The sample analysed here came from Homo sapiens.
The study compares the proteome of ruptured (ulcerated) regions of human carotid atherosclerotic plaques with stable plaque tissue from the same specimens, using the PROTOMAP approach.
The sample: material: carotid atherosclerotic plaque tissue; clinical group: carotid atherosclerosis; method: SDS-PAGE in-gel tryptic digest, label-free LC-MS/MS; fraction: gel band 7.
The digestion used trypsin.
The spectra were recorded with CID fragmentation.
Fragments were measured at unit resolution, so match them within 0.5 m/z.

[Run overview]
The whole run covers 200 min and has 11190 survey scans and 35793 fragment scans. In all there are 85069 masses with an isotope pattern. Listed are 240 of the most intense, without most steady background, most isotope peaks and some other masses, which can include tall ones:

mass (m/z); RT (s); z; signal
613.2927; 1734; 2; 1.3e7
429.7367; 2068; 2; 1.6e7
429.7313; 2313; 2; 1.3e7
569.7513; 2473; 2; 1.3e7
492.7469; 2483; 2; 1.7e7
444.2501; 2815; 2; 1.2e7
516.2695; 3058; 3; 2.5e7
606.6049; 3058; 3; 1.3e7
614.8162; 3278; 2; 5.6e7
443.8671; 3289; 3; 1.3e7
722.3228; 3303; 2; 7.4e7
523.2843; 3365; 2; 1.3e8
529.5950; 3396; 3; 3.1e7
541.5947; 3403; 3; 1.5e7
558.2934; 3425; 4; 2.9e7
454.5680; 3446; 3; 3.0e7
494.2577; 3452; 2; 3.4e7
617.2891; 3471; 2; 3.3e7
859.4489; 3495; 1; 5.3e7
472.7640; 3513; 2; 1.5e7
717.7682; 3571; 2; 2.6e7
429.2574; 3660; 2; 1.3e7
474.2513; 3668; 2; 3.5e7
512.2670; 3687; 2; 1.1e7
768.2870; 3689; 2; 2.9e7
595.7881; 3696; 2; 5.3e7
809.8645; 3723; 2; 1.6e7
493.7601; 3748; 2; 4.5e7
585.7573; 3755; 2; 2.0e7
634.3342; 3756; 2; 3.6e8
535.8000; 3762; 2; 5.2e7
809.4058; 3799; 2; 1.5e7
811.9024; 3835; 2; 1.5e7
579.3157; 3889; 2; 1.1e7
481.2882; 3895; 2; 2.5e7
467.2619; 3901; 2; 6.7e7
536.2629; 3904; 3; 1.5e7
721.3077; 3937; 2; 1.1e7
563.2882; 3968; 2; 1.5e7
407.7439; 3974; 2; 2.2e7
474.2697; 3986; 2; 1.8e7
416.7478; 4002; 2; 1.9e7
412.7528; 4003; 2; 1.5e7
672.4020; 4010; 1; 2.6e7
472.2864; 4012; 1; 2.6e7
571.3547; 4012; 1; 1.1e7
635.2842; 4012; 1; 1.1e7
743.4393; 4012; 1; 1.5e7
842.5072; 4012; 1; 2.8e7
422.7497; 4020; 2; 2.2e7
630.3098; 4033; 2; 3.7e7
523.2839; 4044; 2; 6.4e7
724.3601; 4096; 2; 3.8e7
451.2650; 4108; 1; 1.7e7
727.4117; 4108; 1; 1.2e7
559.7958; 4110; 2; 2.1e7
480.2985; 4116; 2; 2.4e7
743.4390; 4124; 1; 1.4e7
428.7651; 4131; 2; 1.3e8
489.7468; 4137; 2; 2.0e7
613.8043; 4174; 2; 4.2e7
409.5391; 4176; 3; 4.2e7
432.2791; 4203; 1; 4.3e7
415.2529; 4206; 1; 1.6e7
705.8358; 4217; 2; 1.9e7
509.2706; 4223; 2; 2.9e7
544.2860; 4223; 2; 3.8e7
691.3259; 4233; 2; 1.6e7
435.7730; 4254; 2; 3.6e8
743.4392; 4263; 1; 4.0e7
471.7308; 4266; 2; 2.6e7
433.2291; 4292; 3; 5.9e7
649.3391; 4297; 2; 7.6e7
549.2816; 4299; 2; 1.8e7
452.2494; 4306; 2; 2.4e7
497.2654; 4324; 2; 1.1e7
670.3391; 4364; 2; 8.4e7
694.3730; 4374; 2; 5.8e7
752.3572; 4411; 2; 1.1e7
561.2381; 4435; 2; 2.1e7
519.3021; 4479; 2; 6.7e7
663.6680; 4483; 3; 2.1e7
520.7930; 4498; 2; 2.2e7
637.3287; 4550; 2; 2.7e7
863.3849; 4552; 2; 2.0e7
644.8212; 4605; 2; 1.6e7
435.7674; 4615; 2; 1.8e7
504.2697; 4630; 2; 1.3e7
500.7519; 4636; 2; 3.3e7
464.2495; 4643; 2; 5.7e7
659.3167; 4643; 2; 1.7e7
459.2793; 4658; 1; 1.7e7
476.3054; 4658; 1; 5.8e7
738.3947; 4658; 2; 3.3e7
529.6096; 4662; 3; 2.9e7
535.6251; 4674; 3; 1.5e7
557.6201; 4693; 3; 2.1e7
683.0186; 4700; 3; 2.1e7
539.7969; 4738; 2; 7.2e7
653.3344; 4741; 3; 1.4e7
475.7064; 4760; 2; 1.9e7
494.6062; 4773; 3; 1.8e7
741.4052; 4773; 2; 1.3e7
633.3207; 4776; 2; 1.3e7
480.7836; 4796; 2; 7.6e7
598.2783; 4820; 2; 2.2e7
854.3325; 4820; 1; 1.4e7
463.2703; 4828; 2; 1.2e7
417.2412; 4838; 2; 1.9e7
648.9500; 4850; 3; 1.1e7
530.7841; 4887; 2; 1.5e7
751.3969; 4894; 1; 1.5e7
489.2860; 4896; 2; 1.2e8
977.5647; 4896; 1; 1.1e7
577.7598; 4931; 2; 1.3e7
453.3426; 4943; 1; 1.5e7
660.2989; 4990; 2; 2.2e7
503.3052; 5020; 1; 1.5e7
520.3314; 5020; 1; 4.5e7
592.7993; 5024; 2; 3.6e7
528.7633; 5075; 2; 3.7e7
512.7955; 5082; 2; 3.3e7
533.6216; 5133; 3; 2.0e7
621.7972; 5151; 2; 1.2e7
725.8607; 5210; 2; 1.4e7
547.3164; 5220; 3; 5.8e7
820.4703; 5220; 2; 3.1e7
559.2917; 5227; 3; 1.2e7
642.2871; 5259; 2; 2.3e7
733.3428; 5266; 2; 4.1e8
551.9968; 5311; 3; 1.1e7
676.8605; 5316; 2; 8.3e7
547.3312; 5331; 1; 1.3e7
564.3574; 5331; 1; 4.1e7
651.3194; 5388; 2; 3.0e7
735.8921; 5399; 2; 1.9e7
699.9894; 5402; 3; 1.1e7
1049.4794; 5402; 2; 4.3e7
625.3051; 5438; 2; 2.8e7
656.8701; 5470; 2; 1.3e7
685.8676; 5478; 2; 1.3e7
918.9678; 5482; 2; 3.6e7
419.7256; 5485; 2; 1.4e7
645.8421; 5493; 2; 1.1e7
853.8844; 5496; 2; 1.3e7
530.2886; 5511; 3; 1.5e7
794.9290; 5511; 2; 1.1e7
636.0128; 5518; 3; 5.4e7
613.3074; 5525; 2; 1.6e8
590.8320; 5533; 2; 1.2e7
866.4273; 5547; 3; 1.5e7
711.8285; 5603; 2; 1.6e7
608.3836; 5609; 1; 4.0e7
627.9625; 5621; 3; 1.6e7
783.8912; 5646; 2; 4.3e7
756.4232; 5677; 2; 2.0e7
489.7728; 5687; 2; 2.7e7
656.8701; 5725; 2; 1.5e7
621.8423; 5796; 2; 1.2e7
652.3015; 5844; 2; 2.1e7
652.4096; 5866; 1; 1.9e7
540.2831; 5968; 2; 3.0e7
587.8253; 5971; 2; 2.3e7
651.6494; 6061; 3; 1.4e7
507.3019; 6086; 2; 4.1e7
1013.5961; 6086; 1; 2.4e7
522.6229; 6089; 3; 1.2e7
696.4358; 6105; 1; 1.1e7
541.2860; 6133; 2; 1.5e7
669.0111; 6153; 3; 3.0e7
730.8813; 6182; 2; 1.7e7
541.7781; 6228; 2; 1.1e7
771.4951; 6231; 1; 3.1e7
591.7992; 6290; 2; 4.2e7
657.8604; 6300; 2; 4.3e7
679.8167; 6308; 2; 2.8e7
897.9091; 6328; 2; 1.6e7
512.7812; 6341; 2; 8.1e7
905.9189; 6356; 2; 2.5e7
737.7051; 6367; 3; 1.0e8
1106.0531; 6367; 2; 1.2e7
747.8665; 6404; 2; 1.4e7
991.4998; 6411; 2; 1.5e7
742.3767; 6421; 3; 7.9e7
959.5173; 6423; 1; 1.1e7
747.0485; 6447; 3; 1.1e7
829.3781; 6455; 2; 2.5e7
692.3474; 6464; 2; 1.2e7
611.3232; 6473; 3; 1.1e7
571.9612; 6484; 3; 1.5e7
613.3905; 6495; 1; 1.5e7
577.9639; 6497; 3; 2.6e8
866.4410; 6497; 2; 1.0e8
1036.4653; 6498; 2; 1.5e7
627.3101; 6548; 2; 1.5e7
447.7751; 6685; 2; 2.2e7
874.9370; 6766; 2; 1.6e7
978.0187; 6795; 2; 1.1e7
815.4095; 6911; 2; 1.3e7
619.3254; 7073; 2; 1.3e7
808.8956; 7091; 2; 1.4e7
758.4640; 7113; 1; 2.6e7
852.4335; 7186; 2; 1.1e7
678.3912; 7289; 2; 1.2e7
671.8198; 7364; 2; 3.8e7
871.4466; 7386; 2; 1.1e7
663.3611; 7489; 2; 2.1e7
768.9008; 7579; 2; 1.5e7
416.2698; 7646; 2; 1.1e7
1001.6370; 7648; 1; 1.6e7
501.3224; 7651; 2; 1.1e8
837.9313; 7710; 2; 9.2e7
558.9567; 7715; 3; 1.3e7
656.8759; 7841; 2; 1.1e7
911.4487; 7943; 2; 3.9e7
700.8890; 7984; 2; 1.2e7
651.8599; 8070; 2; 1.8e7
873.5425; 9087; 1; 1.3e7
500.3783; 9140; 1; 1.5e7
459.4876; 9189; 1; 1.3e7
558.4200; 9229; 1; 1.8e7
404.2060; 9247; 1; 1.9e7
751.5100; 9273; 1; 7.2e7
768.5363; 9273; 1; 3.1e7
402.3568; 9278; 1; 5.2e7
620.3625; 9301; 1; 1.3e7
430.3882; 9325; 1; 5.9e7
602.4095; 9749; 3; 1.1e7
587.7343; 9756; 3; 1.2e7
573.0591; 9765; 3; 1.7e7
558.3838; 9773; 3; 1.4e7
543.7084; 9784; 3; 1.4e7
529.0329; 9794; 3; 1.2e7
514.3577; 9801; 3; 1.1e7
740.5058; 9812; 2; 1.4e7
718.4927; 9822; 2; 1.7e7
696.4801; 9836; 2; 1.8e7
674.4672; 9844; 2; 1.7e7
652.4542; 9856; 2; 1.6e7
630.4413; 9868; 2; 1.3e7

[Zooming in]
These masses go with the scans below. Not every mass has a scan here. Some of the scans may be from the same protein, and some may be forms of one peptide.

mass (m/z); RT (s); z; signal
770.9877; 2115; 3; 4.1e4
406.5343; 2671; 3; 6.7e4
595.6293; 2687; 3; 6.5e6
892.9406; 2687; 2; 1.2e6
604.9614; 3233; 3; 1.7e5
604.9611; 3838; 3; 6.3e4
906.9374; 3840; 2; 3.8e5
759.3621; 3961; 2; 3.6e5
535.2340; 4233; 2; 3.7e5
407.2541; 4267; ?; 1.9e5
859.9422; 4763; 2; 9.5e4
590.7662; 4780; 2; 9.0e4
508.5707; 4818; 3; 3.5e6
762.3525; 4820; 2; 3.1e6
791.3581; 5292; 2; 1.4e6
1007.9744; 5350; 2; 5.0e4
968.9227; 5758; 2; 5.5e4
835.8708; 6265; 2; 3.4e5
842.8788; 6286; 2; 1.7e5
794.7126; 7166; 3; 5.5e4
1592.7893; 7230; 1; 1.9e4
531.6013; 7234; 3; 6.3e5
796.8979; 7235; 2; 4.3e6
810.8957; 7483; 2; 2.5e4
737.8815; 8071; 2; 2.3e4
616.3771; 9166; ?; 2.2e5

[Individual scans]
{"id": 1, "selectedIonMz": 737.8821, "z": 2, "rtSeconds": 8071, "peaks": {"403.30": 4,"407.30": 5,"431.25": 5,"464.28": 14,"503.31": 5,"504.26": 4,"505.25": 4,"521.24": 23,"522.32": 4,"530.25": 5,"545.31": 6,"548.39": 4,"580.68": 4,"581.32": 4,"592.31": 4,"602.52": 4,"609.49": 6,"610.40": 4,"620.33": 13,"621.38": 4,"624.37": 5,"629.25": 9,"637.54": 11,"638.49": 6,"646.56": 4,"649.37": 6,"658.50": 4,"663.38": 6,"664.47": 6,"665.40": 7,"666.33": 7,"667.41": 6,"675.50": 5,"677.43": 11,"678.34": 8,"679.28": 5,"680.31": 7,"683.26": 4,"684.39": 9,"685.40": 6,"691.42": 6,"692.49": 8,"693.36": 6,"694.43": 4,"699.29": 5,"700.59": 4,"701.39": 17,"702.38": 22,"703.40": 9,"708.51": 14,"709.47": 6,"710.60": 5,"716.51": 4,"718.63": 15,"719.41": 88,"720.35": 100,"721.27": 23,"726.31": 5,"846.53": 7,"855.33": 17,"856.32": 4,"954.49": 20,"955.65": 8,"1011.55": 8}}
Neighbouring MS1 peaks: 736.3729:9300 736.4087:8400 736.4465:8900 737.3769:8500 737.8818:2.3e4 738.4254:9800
Potential peptides:
- (+27.99)-SDIGEVILVGGMTR (85%)
Source protein: Stress-70 protein, mitochondrial (HSPA9, P38646)
Explained peaks: 407.30 y3, 464.28 y4, 503.31 y5-H2O, 521.24 y5, 522.32 y5 13C, 530.25 b5, 620.33 y6, 621.38 y6 13C, 629.25 b6, 846.53 y8, 855.33 b8, 856.32 b8 13C, 954.49 b9, 955.65 b9 13C, 1011.55 b10

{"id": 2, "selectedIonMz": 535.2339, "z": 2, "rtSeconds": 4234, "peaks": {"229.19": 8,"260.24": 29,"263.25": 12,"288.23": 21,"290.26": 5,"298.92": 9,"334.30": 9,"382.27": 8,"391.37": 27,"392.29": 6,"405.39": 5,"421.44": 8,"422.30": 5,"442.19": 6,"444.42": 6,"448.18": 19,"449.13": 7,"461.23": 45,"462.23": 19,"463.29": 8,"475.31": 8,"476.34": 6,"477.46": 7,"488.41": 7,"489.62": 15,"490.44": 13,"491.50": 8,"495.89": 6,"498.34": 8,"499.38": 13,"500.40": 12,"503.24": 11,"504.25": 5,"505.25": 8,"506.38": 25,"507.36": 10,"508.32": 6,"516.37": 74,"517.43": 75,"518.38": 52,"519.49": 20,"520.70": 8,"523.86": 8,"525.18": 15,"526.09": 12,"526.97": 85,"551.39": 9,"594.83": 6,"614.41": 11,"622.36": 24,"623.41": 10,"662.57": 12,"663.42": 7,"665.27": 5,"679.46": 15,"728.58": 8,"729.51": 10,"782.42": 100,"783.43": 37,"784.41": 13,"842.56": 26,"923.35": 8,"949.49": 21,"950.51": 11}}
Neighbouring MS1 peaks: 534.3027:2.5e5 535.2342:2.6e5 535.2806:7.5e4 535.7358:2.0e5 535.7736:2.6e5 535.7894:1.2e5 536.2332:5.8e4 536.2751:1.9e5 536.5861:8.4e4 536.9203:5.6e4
Potential peptides:
- C(+71.04)LC(+57.02)AC(+57.02)PFK (70%)
Source protein: Complement component C9 (C9, P02748), if the peptide is right
Explained peaks: 260.24 a2, 288.23 b2, 391.37 y3, 392.29 y3 13C, 448.18 b3, 449.13 b3 13C, 551.39 y4, 622.36 y5, 623.41 y5 13C, 679.46 b5, 782.42 y6, 783.43 y6 13C, 923.35 b7

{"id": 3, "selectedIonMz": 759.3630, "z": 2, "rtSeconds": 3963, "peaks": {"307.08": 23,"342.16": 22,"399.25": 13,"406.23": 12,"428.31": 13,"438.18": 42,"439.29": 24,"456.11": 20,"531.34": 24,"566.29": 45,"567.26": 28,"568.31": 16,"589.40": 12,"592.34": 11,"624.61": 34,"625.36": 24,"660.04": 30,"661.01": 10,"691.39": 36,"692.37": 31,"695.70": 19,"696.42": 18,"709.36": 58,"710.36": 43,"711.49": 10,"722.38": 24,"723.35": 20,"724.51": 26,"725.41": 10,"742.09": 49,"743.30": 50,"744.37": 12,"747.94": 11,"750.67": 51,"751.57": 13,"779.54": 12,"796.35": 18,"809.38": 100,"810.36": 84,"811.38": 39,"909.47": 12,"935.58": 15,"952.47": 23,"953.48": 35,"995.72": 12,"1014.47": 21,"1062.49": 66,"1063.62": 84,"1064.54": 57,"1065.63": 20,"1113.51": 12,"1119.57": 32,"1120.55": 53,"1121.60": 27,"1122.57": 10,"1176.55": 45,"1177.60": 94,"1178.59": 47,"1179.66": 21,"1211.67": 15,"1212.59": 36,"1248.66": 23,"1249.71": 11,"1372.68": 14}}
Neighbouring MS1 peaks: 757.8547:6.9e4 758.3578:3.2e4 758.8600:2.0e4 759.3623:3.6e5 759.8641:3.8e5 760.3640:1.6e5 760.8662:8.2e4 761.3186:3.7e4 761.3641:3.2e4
Potential peptides:
- AGAAAGGPGVSGVC(+57.02)VC(+57.02)K (99%)
Source protein: Insulin-like growth factor-binding protein 7 (IGFBP7, Q16270)
Explained peaks: 307.08 y2, 342.16 b5, 399.25 b6, 406.23 y3, 428.31 a7, 438.18 b7-H2O, 456.11 b7, 566.29 y4, 592.34 b9-H2O, 624.61 y13++, 660.04 y14++, 691.39 b10-H2O, 709.36 b10, 722.38 y6, 750.67 parent-H2O++, 796.35 b11, 809.38 y7, 952.47 b13, 1062.49 y10, 1119.57 y11, 1176.55 y12, 1211.67 b15, 1372.68 y15-NH3

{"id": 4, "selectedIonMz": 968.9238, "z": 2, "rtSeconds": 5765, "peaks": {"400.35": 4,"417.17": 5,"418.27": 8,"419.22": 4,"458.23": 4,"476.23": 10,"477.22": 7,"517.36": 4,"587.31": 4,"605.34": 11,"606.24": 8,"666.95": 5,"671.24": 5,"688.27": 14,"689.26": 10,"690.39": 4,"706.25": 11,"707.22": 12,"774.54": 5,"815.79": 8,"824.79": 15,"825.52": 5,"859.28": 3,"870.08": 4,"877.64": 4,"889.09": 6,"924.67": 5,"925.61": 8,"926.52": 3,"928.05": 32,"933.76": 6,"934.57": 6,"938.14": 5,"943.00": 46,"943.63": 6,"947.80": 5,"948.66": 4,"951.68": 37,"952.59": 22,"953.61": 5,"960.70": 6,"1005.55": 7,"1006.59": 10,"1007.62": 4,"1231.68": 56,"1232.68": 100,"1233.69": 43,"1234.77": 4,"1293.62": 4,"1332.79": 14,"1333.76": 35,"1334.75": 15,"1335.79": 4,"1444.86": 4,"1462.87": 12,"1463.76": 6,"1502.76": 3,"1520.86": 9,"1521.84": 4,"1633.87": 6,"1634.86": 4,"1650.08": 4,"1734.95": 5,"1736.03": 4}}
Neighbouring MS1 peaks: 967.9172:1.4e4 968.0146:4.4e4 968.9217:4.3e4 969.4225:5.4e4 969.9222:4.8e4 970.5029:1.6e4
Potential peptides:
- C(+57.02)EWETPEGC(+71.04)EQVLTGK (65%)
Source protein: C4b-binding protein alpha chain (C4BPA, P04003), if the peptide is right
Explained peaks: 400.35 y4-H2O, 418.27 y4, 458.23 b3-H2O, 476.23 b3, 517.36 y5, 587.31 b4-H2O, 605.34 b4, 666.95 y12++, 688.27 b5-H2O, 706.25 b5, 774.54 y7, 824.79 y14++, 889.09 y15++, 1005.55 y9, 1231.68 y11, 1332.79 y12, 1444.86 y13-NH3, 1502.76 b12-NH3

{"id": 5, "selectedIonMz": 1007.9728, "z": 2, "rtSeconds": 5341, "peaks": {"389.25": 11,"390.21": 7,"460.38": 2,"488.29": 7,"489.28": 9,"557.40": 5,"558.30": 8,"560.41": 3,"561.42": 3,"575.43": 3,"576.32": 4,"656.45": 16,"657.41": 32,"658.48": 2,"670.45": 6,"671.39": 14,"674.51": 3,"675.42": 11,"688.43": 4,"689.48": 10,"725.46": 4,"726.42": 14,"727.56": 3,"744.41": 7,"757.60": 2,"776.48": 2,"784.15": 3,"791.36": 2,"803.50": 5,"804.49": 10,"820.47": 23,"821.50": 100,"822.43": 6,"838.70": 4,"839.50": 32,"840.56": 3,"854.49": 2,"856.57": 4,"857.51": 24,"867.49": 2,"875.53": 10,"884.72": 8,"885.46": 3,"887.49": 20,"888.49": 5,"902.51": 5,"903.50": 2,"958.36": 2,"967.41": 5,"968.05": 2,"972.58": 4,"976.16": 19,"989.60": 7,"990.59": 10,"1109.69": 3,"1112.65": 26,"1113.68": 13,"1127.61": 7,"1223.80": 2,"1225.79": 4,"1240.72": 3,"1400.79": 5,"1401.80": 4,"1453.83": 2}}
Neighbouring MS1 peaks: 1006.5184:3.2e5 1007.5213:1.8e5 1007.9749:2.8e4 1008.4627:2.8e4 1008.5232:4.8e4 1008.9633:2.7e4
Potential peptides:
- VQDGTLC(+57.02)QPGAPDIC(+57.02)VAGR picked at isotope +1 (85%)
Source protein: ADAMTS-like protein 4 (ADAMTSL4, Q6UY14)
Explained peaks: 657.41 y6-H2O, 675.42 y6, 885.46 b8-NH3, 887.49 y8, 888.49 y8 13C, 902.51 b8, 903.50 b8 13C, 1109.69 b11-H2O, 1112.65 y11, 1113.68 y11 13C, 1127.61 b11, 1240.72 y12, 1400.79 y13, 1401.80 y13 13C

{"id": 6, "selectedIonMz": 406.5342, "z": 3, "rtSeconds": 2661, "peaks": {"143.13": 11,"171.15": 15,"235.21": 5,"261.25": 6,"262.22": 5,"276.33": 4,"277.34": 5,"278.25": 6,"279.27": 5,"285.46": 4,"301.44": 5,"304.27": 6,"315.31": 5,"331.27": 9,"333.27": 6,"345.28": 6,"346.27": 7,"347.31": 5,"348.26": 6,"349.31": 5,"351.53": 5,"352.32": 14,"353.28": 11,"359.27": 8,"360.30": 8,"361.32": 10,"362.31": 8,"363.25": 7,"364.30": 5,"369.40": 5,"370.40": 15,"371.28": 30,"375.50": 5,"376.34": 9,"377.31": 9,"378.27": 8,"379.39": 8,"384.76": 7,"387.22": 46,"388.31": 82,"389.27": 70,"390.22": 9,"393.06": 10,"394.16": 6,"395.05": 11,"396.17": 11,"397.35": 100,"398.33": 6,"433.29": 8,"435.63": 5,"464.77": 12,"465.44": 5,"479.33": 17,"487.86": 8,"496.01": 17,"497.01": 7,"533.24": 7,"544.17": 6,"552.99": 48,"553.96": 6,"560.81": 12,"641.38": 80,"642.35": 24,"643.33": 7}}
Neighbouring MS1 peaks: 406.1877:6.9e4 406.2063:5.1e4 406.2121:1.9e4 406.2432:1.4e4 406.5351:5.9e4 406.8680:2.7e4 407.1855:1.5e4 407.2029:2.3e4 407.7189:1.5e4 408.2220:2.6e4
Potential peptides:
- QELM(+15.99)QVHGEK picked at isotope +3 (70%)
Source protein: Golgin subfamily A member 3 (GOLGA3, Q08378), if the peptide is right
Explained peaks: 333.27 y3, 371.28 b3, 479.33 y8++

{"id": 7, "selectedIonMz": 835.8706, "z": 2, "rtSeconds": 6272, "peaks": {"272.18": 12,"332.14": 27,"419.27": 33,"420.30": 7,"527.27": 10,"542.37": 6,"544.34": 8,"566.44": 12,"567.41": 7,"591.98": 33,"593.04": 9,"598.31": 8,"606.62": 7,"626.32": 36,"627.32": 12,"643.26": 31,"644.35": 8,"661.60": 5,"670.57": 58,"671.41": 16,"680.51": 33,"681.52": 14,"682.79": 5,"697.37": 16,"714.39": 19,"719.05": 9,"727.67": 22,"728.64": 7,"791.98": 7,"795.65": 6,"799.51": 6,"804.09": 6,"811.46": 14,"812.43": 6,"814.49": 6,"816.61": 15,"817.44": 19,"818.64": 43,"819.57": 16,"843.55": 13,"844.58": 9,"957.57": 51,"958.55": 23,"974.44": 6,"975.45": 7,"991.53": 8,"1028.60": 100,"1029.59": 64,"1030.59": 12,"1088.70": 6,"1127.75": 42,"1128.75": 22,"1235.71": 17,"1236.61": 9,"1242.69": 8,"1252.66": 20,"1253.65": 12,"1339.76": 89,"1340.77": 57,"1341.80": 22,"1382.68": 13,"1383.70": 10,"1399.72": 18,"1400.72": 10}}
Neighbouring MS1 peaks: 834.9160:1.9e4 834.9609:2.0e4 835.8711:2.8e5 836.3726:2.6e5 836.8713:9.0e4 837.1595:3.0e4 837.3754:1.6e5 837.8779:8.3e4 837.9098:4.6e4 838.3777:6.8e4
Potential peptides:
- C(+57.02)GNPDVANYNFFPR (99%)
Source protein: 72 kDa type IV collagenase (MMP2, P08253)
Explained peaks: 272.18 y2, 332.14 b3, 419.27 y3, 420.30 y3 13C, 527.27 b5-NH3, 544.34 b5, 566.44 y4, 626.32 b6-NH3, 627.32 b6-NH3 13C, 643.26 b6, 644.35 b6 13C, 661.60 y11-H2O++, 670.57 y11++, 680.51 y5, 681.52 y5 13C, 697.37 b7-NH3, 714.39 b7, 727.67 y12++, 811.46 b8-NH3, 812.43 b8-NH3 13C, 843.55 y6, 844.58 y6 13C, 957.57 y7, 958.55 y7 13C, 974.44 b9-NH3, 991.53 b9, 1028.60 y8, 1029.59 y8 13C, 1088.70 b10-NH3, 1127.75 y9, 1128.75 y9 13C, 1235.71 b11-NH3, 1236.61 b11-NH3 13C, 1242.69 y10, 1252.66 b11, 1253.65 b11 13C, 1339.76 y11, 1340.77 y11 13C, 1382.68 b12-NH3, 1383.70 b12-NH3 13C, 1399.72 b12, 1400.72 b12 13C

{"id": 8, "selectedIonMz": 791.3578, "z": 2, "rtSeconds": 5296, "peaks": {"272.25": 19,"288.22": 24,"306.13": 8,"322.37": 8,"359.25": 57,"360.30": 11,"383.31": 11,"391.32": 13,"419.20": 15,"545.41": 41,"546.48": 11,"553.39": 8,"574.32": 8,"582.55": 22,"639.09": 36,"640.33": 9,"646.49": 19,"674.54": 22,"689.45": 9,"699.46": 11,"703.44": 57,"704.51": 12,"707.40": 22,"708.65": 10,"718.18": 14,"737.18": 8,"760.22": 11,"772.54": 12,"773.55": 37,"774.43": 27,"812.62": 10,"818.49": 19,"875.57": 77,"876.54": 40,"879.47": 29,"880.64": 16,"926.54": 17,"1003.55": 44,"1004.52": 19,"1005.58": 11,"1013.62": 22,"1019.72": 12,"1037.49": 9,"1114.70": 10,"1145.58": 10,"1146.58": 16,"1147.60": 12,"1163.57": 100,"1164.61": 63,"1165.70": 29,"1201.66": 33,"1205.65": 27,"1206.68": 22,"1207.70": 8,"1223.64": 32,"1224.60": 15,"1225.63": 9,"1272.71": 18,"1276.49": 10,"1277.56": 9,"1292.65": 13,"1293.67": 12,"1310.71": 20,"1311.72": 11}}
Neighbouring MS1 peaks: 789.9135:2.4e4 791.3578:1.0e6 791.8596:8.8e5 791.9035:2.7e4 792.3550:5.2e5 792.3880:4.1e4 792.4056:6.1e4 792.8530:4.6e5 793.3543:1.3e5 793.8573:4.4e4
Potential peptides:
- FSAIC(+57.02)QGDGTWSPR (99%)
Source protein: C4b-binding protein alpha chain (C4BPA, P04003)
Explained peaks: 272.25 y2, 288.22 b3-H2O, 306.13 b3, 359.25 y3, 360.30 y3 13C, 391.32 a4, 419.20 b4, 545.41 y4, 546.48 y4 13C, 582.55 y10++, 639.09 y11++, 646.49 y5, 674.54 y12++, 689.45 b6-H2O, 703.44 y6, 704.51 y6 13C, 707.40 b6, 718.18 y13++, 818.49 y7, 875.57 y8, 876.54 y8 13C, 879.47 b8, 880.64 b8 13C, 1003.55 y9, 1004.52 y9 13C, 1037.49 b10, 1145.58 y10-H2O, 1146.58 y10-NH3, 1147.60 y10-NH3 13C, 1163.57 y10, 1164.61 y10 13C, 1205.65 b11-H2O, 1206.68 b11-H2O 13C, 1223.64 b11, 1224.60 b11 13C, 1292.65 b12-H2O, 1293.67 b12-H2O 13C, 1310.71 b12, 1311.72 b12 13C

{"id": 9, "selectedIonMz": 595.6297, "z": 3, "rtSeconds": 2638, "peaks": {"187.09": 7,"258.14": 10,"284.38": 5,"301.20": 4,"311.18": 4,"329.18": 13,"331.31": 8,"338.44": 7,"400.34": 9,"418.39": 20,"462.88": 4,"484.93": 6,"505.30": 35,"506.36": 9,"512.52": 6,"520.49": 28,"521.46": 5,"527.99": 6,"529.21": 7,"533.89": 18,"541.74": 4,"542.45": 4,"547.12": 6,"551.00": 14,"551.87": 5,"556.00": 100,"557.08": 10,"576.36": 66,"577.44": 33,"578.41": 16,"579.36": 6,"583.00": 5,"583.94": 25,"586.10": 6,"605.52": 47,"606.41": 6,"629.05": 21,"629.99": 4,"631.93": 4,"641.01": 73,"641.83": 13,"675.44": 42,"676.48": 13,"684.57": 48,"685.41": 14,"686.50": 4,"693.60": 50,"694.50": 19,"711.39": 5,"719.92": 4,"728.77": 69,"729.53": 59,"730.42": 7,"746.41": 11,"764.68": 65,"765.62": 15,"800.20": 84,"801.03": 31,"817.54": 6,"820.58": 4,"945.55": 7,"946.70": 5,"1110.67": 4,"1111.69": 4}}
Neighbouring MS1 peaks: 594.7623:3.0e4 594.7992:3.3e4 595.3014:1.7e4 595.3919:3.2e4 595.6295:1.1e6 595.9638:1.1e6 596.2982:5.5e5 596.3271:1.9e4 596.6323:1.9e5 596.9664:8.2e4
Potential peptides:
- GEAAAERPGEAAVASSPSK (99%)
Source protein: Myristoylated alanine-rich C-kinase substrate (MARCKS, P29966)
Explained peaks: 187.09 b2, 258.14 b3, 301.20 a4, 311.18 b4-H2O, 329.18 b4, 331.31 y3, 338.44 y7++, 418.39 y4, 484.93 b10++, 505.30 y5, 506.36 y5 13C, 520.49 b11++, 529.21 b6, 533.89 y17+++, 551.00 y12++, 556.00 b12++, 576.36 y6, 577.44 y6 13C, 605.52 b13++, 629.05 y13++, 631.93 b14-H2O++, 641.01 b14++, 675.44 y7, 676.48 y7 13C, 684.57 b15++, 693.60 y14++, 728.77 y15++, 746.41 y8, 764.68 y16++, 800.20 y17++, 817.54 y9, 1110.67 b12

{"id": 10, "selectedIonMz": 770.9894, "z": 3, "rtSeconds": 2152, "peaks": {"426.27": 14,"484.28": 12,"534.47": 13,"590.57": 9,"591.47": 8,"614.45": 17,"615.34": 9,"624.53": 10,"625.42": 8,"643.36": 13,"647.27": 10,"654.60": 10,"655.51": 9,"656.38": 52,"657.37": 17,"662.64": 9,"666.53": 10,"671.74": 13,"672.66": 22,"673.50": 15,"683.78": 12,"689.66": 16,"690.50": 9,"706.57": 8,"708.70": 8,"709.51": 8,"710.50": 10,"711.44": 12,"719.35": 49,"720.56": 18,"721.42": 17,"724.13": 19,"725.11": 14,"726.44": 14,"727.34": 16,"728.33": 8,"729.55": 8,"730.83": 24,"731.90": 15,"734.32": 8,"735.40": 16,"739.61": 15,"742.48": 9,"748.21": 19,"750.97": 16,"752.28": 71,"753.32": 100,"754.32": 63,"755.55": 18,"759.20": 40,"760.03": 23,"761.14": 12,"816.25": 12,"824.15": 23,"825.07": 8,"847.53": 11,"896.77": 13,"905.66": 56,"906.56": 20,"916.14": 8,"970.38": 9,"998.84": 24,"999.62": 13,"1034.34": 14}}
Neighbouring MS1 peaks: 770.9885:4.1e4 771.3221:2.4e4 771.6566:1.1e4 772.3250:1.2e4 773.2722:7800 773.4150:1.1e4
Potential peptides:
- EDAGEYE(+14.02)C(+57.02)HASNSQGQASASAK (75%)
Source protein: Insulin-like growth factor-binding protein 7 (IGFBP7, Q16270), if the peptide is right
Explained peaks: 534.47 y6, 647.27 b6-H2O or y18+++, 672.66 y14++, 719.35 y8, 752.28 y15++, 824.15 y16++, 847.53 y9, 905.66 y17++

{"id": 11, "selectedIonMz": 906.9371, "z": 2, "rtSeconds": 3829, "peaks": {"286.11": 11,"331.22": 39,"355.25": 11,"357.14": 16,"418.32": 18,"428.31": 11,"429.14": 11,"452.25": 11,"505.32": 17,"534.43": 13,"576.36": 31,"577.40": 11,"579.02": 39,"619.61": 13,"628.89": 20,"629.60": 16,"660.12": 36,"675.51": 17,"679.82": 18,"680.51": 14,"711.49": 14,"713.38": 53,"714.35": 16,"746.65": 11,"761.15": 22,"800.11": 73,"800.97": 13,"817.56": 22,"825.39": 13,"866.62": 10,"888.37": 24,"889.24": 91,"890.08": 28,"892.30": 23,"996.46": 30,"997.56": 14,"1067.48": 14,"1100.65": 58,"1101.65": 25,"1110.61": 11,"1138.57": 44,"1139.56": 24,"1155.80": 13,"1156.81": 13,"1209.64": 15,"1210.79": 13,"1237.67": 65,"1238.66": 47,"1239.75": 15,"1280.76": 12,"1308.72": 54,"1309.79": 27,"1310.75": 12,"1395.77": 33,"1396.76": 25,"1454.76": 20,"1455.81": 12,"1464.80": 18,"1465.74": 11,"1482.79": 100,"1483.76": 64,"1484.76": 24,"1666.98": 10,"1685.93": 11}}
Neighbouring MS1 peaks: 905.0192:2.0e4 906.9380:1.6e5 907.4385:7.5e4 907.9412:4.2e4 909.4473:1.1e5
Compared with scan 9, the neutral mass is about 27.99 Da heavier. Recurring here: scan 9's y3, y4, y5, y6, y7, y9, y13++ and y17++. Shifted by that mass, divided by the ion's charge: scan 9's b3 to 286.11, b4 to 357.14, b11++ to 534.43, b12 to 1138.57, b13++ to 619.61.
Potential peptides:
- (+27.99)-GEAAAERPGEAAVASSPSK (85%)
Source protein: Myristoylated alanine-rich C-kinase substrate (MARCKS, P29966)
Explained peaks: 286.11 b3, 331.22 y3, 357.14 b4, 418.32 y4, 428.31 b5, 505.32 y5, 534.43 b11++, 576.36 y6, 577.40 y6 13C, 619.61 b13++, 628.89 y13++, 675.51 y7, 713.38 b7, 714.35 b7 13C, 800.11 y17++, 817.56 y9, 996.46 b10, 997.56 b10 13C, 1067.48 b11, 1100.65 y12, 1101.65 y12 13C, 1110.61 a12, 1138.57 b12, 1139.56 b12 13C, 1209.64 a13, 1237.67 b13, 1238.66 b13 13C, 1308.72 b14, 1309.79 b14 13C, 1395.77 b15, 1396.76 b15 13C, 1454.76 a16, 1464.80 b16-H2O, 1482.79 b16, 1483.76 b16 13C, 1666.98 b18

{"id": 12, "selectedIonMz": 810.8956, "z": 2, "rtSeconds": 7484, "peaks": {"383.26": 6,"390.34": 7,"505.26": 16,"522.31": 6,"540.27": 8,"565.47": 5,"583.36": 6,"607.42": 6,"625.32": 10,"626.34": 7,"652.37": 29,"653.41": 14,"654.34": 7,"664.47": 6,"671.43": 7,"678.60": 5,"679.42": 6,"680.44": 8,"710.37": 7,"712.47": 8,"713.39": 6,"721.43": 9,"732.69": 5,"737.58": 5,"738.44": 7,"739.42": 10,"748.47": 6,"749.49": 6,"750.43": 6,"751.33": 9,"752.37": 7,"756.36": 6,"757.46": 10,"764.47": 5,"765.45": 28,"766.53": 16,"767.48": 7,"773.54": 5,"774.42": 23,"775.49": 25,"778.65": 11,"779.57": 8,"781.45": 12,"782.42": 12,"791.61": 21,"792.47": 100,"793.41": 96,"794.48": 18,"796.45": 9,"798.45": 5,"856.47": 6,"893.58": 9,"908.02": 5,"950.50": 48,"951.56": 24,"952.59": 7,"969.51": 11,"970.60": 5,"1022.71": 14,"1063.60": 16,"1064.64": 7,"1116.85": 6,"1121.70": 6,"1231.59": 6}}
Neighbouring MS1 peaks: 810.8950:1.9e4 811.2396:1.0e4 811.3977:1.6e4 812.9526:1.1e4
Potential peptides:
- (+27.99)-ELSEALGQIFDSQR (50%)
- ELS(+27.99)EALGQIFDSQR (35%)
Positional isomers that this scan does not fully resolve.
Source protein: Galectin-3-binding protein (LGALS3BP, Q08380)
Explained peaks (best match): 390.34 y3, 505.26 y4, 540.27 b5-H2O, 652.37 y5, 671.43 b6, 710.37 b7-H2O, 748.47 y6-NH3, 765.45 y6, 766.53 y6 13C, 856.47 b8, 893.58 y7, 950.50 y8, 969.51 b9, 970.60 b9 13C, 1063.60 y9, 1064.64 y9 13C, 1231.59 b11

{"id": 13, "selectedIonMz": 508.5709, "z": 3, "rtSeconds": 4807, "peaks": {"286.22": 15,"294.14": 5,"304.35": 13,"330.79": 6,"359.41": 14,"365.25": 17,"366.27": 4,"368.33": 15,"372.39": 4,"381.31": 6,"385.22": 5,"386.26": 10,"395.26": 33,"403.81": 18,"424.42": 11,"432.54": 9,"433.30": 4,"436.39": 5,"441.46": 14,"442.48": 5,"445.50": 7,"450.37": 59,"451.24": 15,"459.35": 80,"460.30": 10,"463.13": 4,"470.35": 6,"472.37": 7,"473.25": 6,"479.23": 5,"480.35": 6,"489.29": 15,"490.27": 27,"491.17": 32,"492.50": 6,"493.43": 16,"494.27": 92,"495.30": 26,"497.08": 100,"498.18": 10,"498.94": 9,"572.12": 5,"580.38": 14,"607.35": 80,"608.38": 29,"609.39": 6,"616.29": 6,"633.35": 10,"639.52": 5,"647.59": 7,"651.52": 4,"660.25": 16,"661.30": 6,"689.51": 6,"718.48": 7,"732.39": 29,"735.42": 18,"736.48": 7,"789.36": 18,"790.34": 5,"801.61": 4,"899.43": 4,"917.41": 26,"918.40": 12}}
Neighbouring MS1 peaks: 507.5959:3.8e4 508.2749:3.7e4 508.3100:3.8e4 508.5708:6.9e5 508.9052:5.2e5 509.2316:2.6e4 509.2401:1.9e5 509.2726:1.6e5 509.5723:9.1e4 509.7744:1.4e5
Potential peptides:
- TEHYEEQIEAFK (99%)
Source protein: Complement component C9 (C9, P02748)
Explained peaks: 294.14 y2, 304.35 y5++, 359.41 y6-H2O++, 365.25 y3, 366.27 y3 13C, 368.33 y6++, 386.26 b6-H2O++, 395.26 b6++, 450.37 b7-H2O++, 459.35 b7++, 494.27 y4, 495.30 y4 13C, 497.08 y8++, 580.38 b9++, 607.35 y5, 608.38 y5 13C, 660.25 b5, 661.30 b5 13C, 689.51 b11++, 735.42 y6, 736.48 y6 13C, 789.36 b6, 790.34 b6 13C, 917.41 b7, 918.40 b7 13C

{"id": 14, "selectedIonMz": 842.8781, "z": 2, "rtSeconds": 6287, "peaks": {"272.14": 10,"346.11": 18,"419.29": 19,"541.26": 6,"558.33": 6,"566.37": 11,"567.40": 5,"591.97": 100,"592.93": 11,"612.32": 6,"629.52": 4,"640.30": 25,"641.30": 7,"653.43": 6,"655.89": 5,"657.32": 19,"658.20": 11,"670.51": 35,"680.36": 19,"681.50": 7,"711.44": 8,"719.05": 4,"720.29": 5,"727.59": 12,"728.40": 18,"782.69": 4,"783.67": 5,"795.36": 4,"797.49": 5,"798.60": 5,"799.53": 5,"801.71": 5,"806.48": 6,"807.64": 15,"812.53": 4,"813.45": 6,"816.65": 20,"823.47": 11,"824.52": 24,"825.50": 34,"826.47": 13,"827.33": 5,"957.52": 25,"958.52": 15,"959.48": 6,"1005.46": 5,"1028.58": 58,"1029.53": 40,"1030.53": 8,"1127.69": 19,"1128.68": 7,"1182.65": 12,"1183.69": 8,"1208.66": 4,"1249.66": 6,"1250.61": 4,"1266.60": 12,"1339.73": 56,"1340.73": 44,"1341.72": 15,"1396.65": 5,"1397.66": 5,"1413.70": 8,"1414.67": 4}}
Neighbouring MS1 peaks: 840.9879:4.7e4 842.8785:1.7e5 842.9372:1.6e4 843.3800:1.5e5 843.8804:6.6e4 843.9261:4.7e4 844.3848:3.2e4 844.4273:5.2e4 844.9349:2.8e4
Compared with scan 7, the neutral mass is about 14.02 Da heavier. The peaks in common include scan 7's y4, y5, y7, y8, y9, y11, y11++ and y12++. Shifted by that mass: scan 7's b3 to 346.11, b5 to 558.33, b6 to 657.32, b7 to 728.40, b9 to 1005.46.
Potential peptides:
- C(+71.04)GNPDVANYNFFPR (75%)
Source protein: 72 kDa type IV collagenase (MMP2, P08253), if the peptide is right
Explained peaks: 272.14 y2, 346.11 b3, 419.29 y3, 541.26 b5-NH3, 558.33 b5, 566.37 y4, 567.40 y4 13C, 640.30 b6-NH3, 641.30 b6-NH3 13C, 657.32 b6, 658.20 b6 13C, 670.51 y11++, 680.36 y5, 681.50 y5 13C, 711.44 b7-NH3, 727.59 y12++, 728.40 b7, 824.52 b8-H2O, 825.50 y6-H2O, 957.52 y7, 958.52 y7 13C, 1005.46 b9, 1028.58 y8, 1029.53 y8 13C, 1127.69 y9, 1128.68 y9 13C, 1249.66 b11-NH3, 1250.61 b11-NH3 13C, 1266.60 b11, 1339.73 y11, 1340.73 y11 13C, 1396.65 b12-NH3, 1397.66 b12-NH3 13C, 1413.70 b12, 1414.67 b12 13C

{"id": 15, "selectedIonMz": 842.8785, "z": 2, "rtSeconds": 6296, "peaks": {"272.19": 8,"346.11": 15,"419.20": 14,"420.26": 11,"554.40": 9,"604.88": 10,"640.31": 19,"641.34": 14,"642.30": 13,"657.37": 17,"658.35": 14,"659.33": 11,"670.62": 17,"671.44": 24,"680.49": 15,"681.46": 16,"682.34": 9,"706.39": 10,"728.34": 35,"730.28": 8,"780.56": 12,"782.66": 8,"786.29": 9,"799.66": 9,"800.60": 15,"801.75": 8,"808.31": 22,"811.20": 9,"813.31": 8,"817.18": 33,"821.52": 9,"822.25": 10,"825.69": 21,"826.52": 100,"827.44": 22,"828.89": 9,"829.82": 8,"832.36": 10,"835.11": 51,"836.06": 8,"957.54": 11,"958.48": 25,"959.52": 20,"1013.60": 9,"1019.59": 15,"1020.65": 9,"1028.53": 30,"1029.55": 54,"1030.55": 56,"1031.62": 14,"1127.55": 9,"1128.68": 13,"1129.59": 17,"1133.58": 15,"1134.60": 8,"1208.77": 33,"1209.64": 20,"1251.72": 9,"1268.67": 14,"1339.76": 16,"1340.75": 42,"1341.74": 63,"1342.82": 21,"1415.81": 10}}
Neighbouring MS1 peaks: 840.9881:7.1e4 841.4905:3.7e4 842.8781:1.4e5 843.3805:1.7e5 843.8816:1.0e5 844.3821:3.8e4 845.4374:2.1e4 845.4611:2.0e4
Relative to scan 7, this peptide measures about 14.02 Da heavier. Shared peaks include scan 7's y2, y3, y5, y7, y8, y9, y11 and y11++. Shifted by that mass: that scan's b3 to 346.11, b6 to 657.37, b7 to 728.34.
Potential peptides:
- C(+71.04)GNPDVANYNFFPR (70%)
Source protein: 72 kDa type IV collagenase (MMP2, P08253), if the peptide is right
Explained peaks: 272.19 y2, 346.11 b3, 419.20 y3, 640.31 b6-NH3, 657.37 b6, 670.62 y11++, 680.49 y5, 728.34 b7, 826.52 y6-NH3, 827.44 y6-NH3 13C, 957.54 y7, 1028.53 y8, 1127.55 y9, 1339.76 y11

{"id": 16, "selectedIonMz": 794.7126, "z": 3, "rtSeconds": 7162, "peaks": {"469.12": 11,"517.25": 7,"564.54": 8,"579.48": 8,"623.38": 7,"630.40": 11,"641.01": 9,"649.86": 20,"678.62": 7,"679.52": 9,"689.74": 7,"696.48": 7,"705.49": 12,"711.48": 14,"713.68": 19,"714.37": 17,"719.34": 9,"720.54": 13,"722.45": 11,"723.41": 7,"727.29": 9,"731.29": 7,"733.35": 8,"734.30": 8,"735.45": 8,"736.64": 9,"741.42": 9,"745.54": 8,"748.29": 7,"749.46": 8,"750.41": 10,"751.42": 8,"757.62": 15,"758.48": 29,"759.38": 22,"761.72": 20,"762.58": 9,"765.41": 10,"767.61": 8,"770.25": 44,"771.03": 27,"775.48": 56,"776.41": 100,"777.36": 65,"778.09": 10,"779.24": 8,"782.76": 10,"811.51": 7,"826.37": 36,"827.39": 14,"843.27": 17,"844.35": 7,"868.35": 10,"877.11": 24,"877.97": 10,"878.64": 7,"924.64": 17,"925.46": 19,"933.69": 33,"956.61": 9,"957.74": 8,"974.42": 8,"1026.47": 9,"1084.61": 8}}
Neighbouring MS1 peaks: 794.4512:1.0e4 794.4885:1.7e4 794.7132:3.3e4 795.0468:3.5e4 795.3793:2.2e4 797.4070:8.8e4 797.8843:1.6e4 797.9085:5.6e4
Potential peptides:
- SSNEVLNVIQGNTTVDELM(+15.99)M(+15.99)R (99%)
Source protein: FAS-associated factor 1 (FAF1, Q9UNN5)
Explained peaks: 469.12 y3, 517.25 b5, 630.40 b6, 649.86 y11++, 711.48 y5, 770.25 y13++ or b15-H2O++, 826.37 y6, 827.39 y6 13C, 877.11 y15++, 925.46 y7, 933.69 y16++, 956.61 b9, 1026.47 y8, 1084.61 b10

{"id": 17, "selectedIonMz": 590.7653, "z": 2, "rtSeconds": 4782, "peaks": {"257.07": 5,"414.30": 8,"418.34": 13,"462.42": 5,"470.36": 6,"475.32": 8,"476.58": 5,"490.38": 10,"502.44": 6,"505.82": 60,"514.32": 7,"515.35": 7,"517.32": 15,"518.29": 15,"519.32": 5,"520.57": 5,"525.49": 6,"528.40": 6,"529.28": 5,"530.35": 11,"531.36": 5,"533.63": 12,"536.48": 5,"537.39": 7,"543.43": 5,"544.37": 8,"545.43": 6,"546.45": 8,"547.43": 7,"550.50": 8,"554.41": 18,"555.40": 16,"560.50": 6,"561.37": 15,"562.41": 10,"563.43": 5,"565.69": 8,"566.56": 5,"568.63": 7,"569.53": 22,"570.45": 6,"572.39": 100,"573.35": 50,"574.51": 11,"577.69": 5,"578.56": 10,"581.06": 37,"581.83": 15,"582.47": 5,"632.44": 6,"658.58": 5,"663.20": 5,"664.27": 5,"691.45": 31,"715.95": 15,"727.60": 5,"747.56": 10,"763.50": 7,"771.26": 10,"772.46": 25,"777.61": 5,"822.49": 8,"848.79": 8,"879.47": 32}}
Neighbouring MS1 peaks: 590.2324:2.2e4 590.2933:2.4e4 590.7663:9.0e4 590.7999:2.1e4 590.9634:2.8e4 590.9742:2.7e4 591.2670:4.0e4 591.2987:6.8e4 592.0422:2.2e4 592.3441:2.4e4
Potential peptides:
- GLMGMC(+71.04)VNER (90%)
Source protein: Peptidyl-prolyl cis-trans isomerase FKBP10 (FKBP10, Q96AY3)
Explained peaks: 418.34 y3, 490.38 b5, 505.82 y8++, 517.32 y4, 664.27 b6, 691.45 y5, 763.50 b7, 822.49 y6, 879.47 y7

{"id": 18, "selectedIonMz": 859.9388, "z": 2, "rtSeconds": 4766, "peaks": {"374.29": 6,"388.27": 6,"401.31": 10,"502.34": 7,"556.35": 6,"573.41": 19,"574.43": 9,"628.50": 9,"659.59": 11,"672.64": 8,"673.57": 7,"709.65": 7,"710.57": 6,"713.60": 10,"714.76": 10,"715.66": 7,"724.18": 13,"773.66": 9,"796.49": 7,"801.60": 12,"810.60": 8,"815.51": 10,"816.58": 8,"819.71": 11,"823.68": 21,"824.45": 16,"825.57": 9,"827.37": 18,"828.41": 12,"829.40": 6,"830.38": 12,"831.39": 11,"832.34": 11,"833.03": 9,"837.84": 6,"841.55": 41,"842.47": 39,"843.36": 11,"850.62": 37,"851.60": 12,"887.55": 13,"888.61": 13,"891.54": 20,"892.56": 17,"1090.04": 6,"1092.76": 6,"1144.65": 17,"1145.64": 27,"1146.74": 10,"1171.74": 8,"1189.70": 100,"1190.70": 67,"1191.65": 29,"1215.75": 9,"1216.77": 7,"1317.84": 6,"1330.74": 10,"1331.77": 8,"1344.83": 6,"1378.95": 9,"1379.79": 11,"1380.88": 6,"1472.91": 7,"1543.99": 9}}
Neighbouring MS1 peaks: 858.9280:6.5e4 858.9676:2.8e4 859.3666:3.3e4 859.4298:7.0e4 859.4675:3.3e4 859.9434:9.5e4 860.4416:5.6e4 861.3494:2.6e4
Potential peptides:
- ATVEKPSNPFSGDLQK picked at isotope +1 (99%)
Source protein: Numb-like protein (NUMBL, Q9Y6R0)
Explained peaks: 388.27 y3, 401.31 b4, 659.59 y12++, 713.60 b7, 724.18 y13++, 773.66 y14++, 810.60 b8-NH3, 827.37 b8, 828.41 b8 13C, 850.62 parent-H2O++, 891.54 y8, 1092.76 y10, 1171.74 y11-H2O, 1189.70 y11, 1190.70 y11 13C, 1215.75 b12, 1216.77 b12 13C, 1317.84 y12, 1330.74 b13, 1331.77 b13 13C

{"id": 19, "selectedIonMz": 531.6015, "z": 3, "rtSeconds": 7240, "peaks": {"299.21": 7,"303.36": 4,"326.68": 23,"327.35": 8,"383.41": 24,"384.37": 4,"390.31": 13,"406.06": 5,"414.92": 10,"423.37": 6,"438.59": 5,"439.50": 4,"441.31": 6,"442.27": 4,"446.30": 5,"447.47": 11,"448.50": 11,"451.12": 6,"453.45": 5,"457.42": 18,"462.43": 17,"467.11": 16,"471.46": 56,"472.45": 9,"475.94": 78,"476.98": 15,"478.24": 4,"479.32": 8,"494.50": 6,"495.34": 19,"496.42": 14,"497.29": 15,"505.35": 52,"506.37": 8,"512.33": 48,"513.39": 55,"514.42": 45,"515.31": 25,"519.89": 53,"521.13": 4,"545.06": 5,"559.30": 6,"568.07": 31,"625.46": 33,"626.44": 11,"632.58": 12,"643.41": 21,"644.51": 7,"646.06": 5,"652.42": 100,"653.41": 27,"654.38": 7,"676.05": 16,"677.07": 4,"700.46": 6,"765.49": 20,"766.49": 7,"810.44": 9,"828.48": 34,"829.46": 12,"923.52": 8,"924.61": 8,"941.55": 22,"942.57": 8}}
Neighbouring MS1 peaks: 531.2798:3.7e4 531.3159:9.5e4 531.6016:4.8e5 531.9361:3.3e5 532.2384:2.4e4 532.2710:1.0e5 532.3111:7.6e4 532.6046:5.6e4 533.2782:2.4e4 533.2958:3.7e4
Potential peptides:
- ELSEALGQIFDSQR (99%)
Source protein: Galectin-3-binding protein (LGALS3BP, Q08380)
Explained peaks: 303.36 y2, 383.41 y6++, 390.31 y3, 414.92 b8++, 441.31 b4-H2O, 447.47 y7++, 462.43 b9-H2O++, 471.46 b9++, 475.94 y8++, 505.35 y4, 506.37 y4 13C, 512.33 b5-H2O, 545.06 b10++, 568.07 y10++, 632.58 y11++, 643.41 b6, 644.51 b6 13C, 646.06 b12++, 652.42 y5, 653.41 y5 13C, 676.05 y12++, 700.46 b7, 765.49 y6, 766.49 y6 13C, 810.44 b8-H2O, 828.48 b8, 829.46 b8 13C, 923.52 b9-H2O, 941.55 b9, 942.57 b9 13C

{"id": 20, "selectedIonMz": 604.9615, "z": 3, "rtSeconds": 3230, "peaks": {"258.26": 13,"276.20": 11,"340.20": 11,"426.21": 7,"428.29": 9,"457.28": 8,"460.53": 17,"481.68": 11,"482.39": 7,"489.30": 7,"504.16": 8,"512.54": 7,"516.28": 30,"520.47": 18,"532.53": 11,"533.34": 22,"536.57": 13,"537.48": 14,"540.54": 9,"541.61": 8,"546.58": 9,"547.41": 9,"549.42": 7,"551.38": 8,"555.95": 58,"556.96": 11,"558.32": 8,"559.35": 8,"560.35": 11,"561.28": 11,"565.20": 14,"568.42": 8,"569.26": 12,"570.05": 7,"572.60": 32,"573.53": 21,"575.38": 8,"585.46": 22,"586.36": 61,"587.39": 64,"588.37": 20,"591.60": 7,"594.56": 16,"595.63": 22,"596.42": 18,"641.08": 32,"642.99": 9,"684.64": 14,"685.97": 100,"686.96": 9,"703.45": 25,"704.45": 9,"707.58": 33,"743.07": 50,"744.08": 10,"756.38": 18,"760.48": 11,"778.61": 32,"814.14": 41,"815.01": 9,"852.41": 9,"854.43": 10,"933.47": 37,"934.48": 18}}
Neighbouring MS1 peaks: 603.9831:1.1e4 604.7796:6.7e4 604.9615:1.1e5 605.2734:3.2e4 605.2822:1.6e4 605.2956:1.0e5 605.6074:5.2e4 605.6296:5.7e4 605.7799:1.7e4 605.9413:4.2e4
Potential peptides:
- GEAAAERPGEAAVASS(+27.99)PSK (35%)
- GEAAAERPGEAAVASSPS(+27.99)K (35%)
- GEAAAERPGEAAVAS(+27.99)SPSK (5%)
- GEAAAERPGEAAVASSPSK(+27.99) (5%)
Positional isomers that this scan does not fully resolve.
Source protein: Myristoylated alanine-rich C-kinase substrate (MARCKS, P29966)
Explained peaks (best match): 516.28 y11++ or y5-NH3, 520.47 b11++, 533.34 y5, 555.95 b12++, 586.36 y18+++ or y6-H2O, 641.08 b14++, 642.99 y13++, 684.64 b15++, 703.45 y7, 704.45 y7 13C, 707.58 y14++, 743.07 y15++, 756.38 y8-H2O, 778.61 y16++, 814.14 y17++

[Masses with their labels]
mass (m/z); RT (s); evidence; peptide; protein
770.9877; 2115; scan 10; EDAGEYE(+14.02)C(+57.02)HASNSQGQASASAK (uncertain); IGFBP7, if the peptide is right
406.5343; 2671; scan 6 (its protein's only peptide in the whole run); QELM(+15.99)QVHGEK picked at isotope +3 (uncertain); GOLGA3, if the peptide is right (rests on one peptide)
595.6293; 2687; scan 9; GEAAAERPGEAAVASSPSK; MARCKS
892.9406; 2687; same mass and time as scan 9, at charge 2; GEAAAERPGEAAVASSPSK; MARCKS
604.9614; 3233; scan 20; GEAAAERPGEAAVASS(+27.99)PSK (site uncertain); MARCKS
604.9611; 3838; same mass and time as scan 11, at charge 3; (+27.99)-GEAAAERPGEAAVASSPSK; MARCKS
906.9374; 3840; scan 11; (+27.99)-GEAAAERPGEAAVASSPSK; MARCKS
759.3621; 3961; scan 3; AGAAAGGPGVSGVC(+57.02)VC(+57.02)K; IGFBP7
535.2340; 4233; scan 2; C(+71.04)LC(+57.02)AC(+57.02)PFK (uncertain); C9, if the peptide is right
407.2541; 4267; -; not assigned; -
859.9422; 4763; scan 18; ATVEKPSNPFSGDLQK picked at isotope +1; NUMBL
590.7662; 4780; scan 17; GLMGMC(+71.04)VNER; FKBP10
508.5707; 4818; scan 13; TEHYEEQIEAFK; C9
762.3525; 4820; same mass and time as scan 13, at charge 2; TEHYEEQIEAFK; C9
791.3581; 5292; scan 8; FSAIC(+57.02)QGDGTWSPR; C4BPA
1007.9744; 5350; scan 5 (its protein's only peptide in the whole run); VQDGTLC(+57.02)QPGAPDIC(+57.02)VAGR picked at isotope +1; ADAMTSL4 (rests on one peptide)
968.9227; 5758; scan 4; C(+57.02)EWETPEGC(+71.04)EQVLTGK (uncertain); C4BPA, if the peptide is right
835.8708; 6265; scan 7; C(+57.02)GNPDVANYNFFPR; MMP2
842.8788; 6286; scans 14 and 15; C(+71.04)GNPDVANYNFFPR (uncertain); MMP2, if the peptide is right
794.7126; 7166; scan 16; SSNEVLNVIQGNTTVDELM(+15.99)M(+15.99)R; FAF1
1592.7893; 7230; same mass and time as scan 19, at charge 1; ELSEALGQIFDSQR; LGALS3BP
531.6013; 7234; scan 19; ELSEALGQIFDSQR; LGALS3BP
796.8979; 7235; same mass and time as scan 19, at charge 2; ELSEALGQIFDSQR; LGALS3BP
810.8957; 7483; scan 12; (+27.99)-ELSEALGQIFDSQR (site uncertain); LGALS3BP
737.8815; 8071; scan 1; (+27.99)-SDIGEVILVGGMTR; HSPA9
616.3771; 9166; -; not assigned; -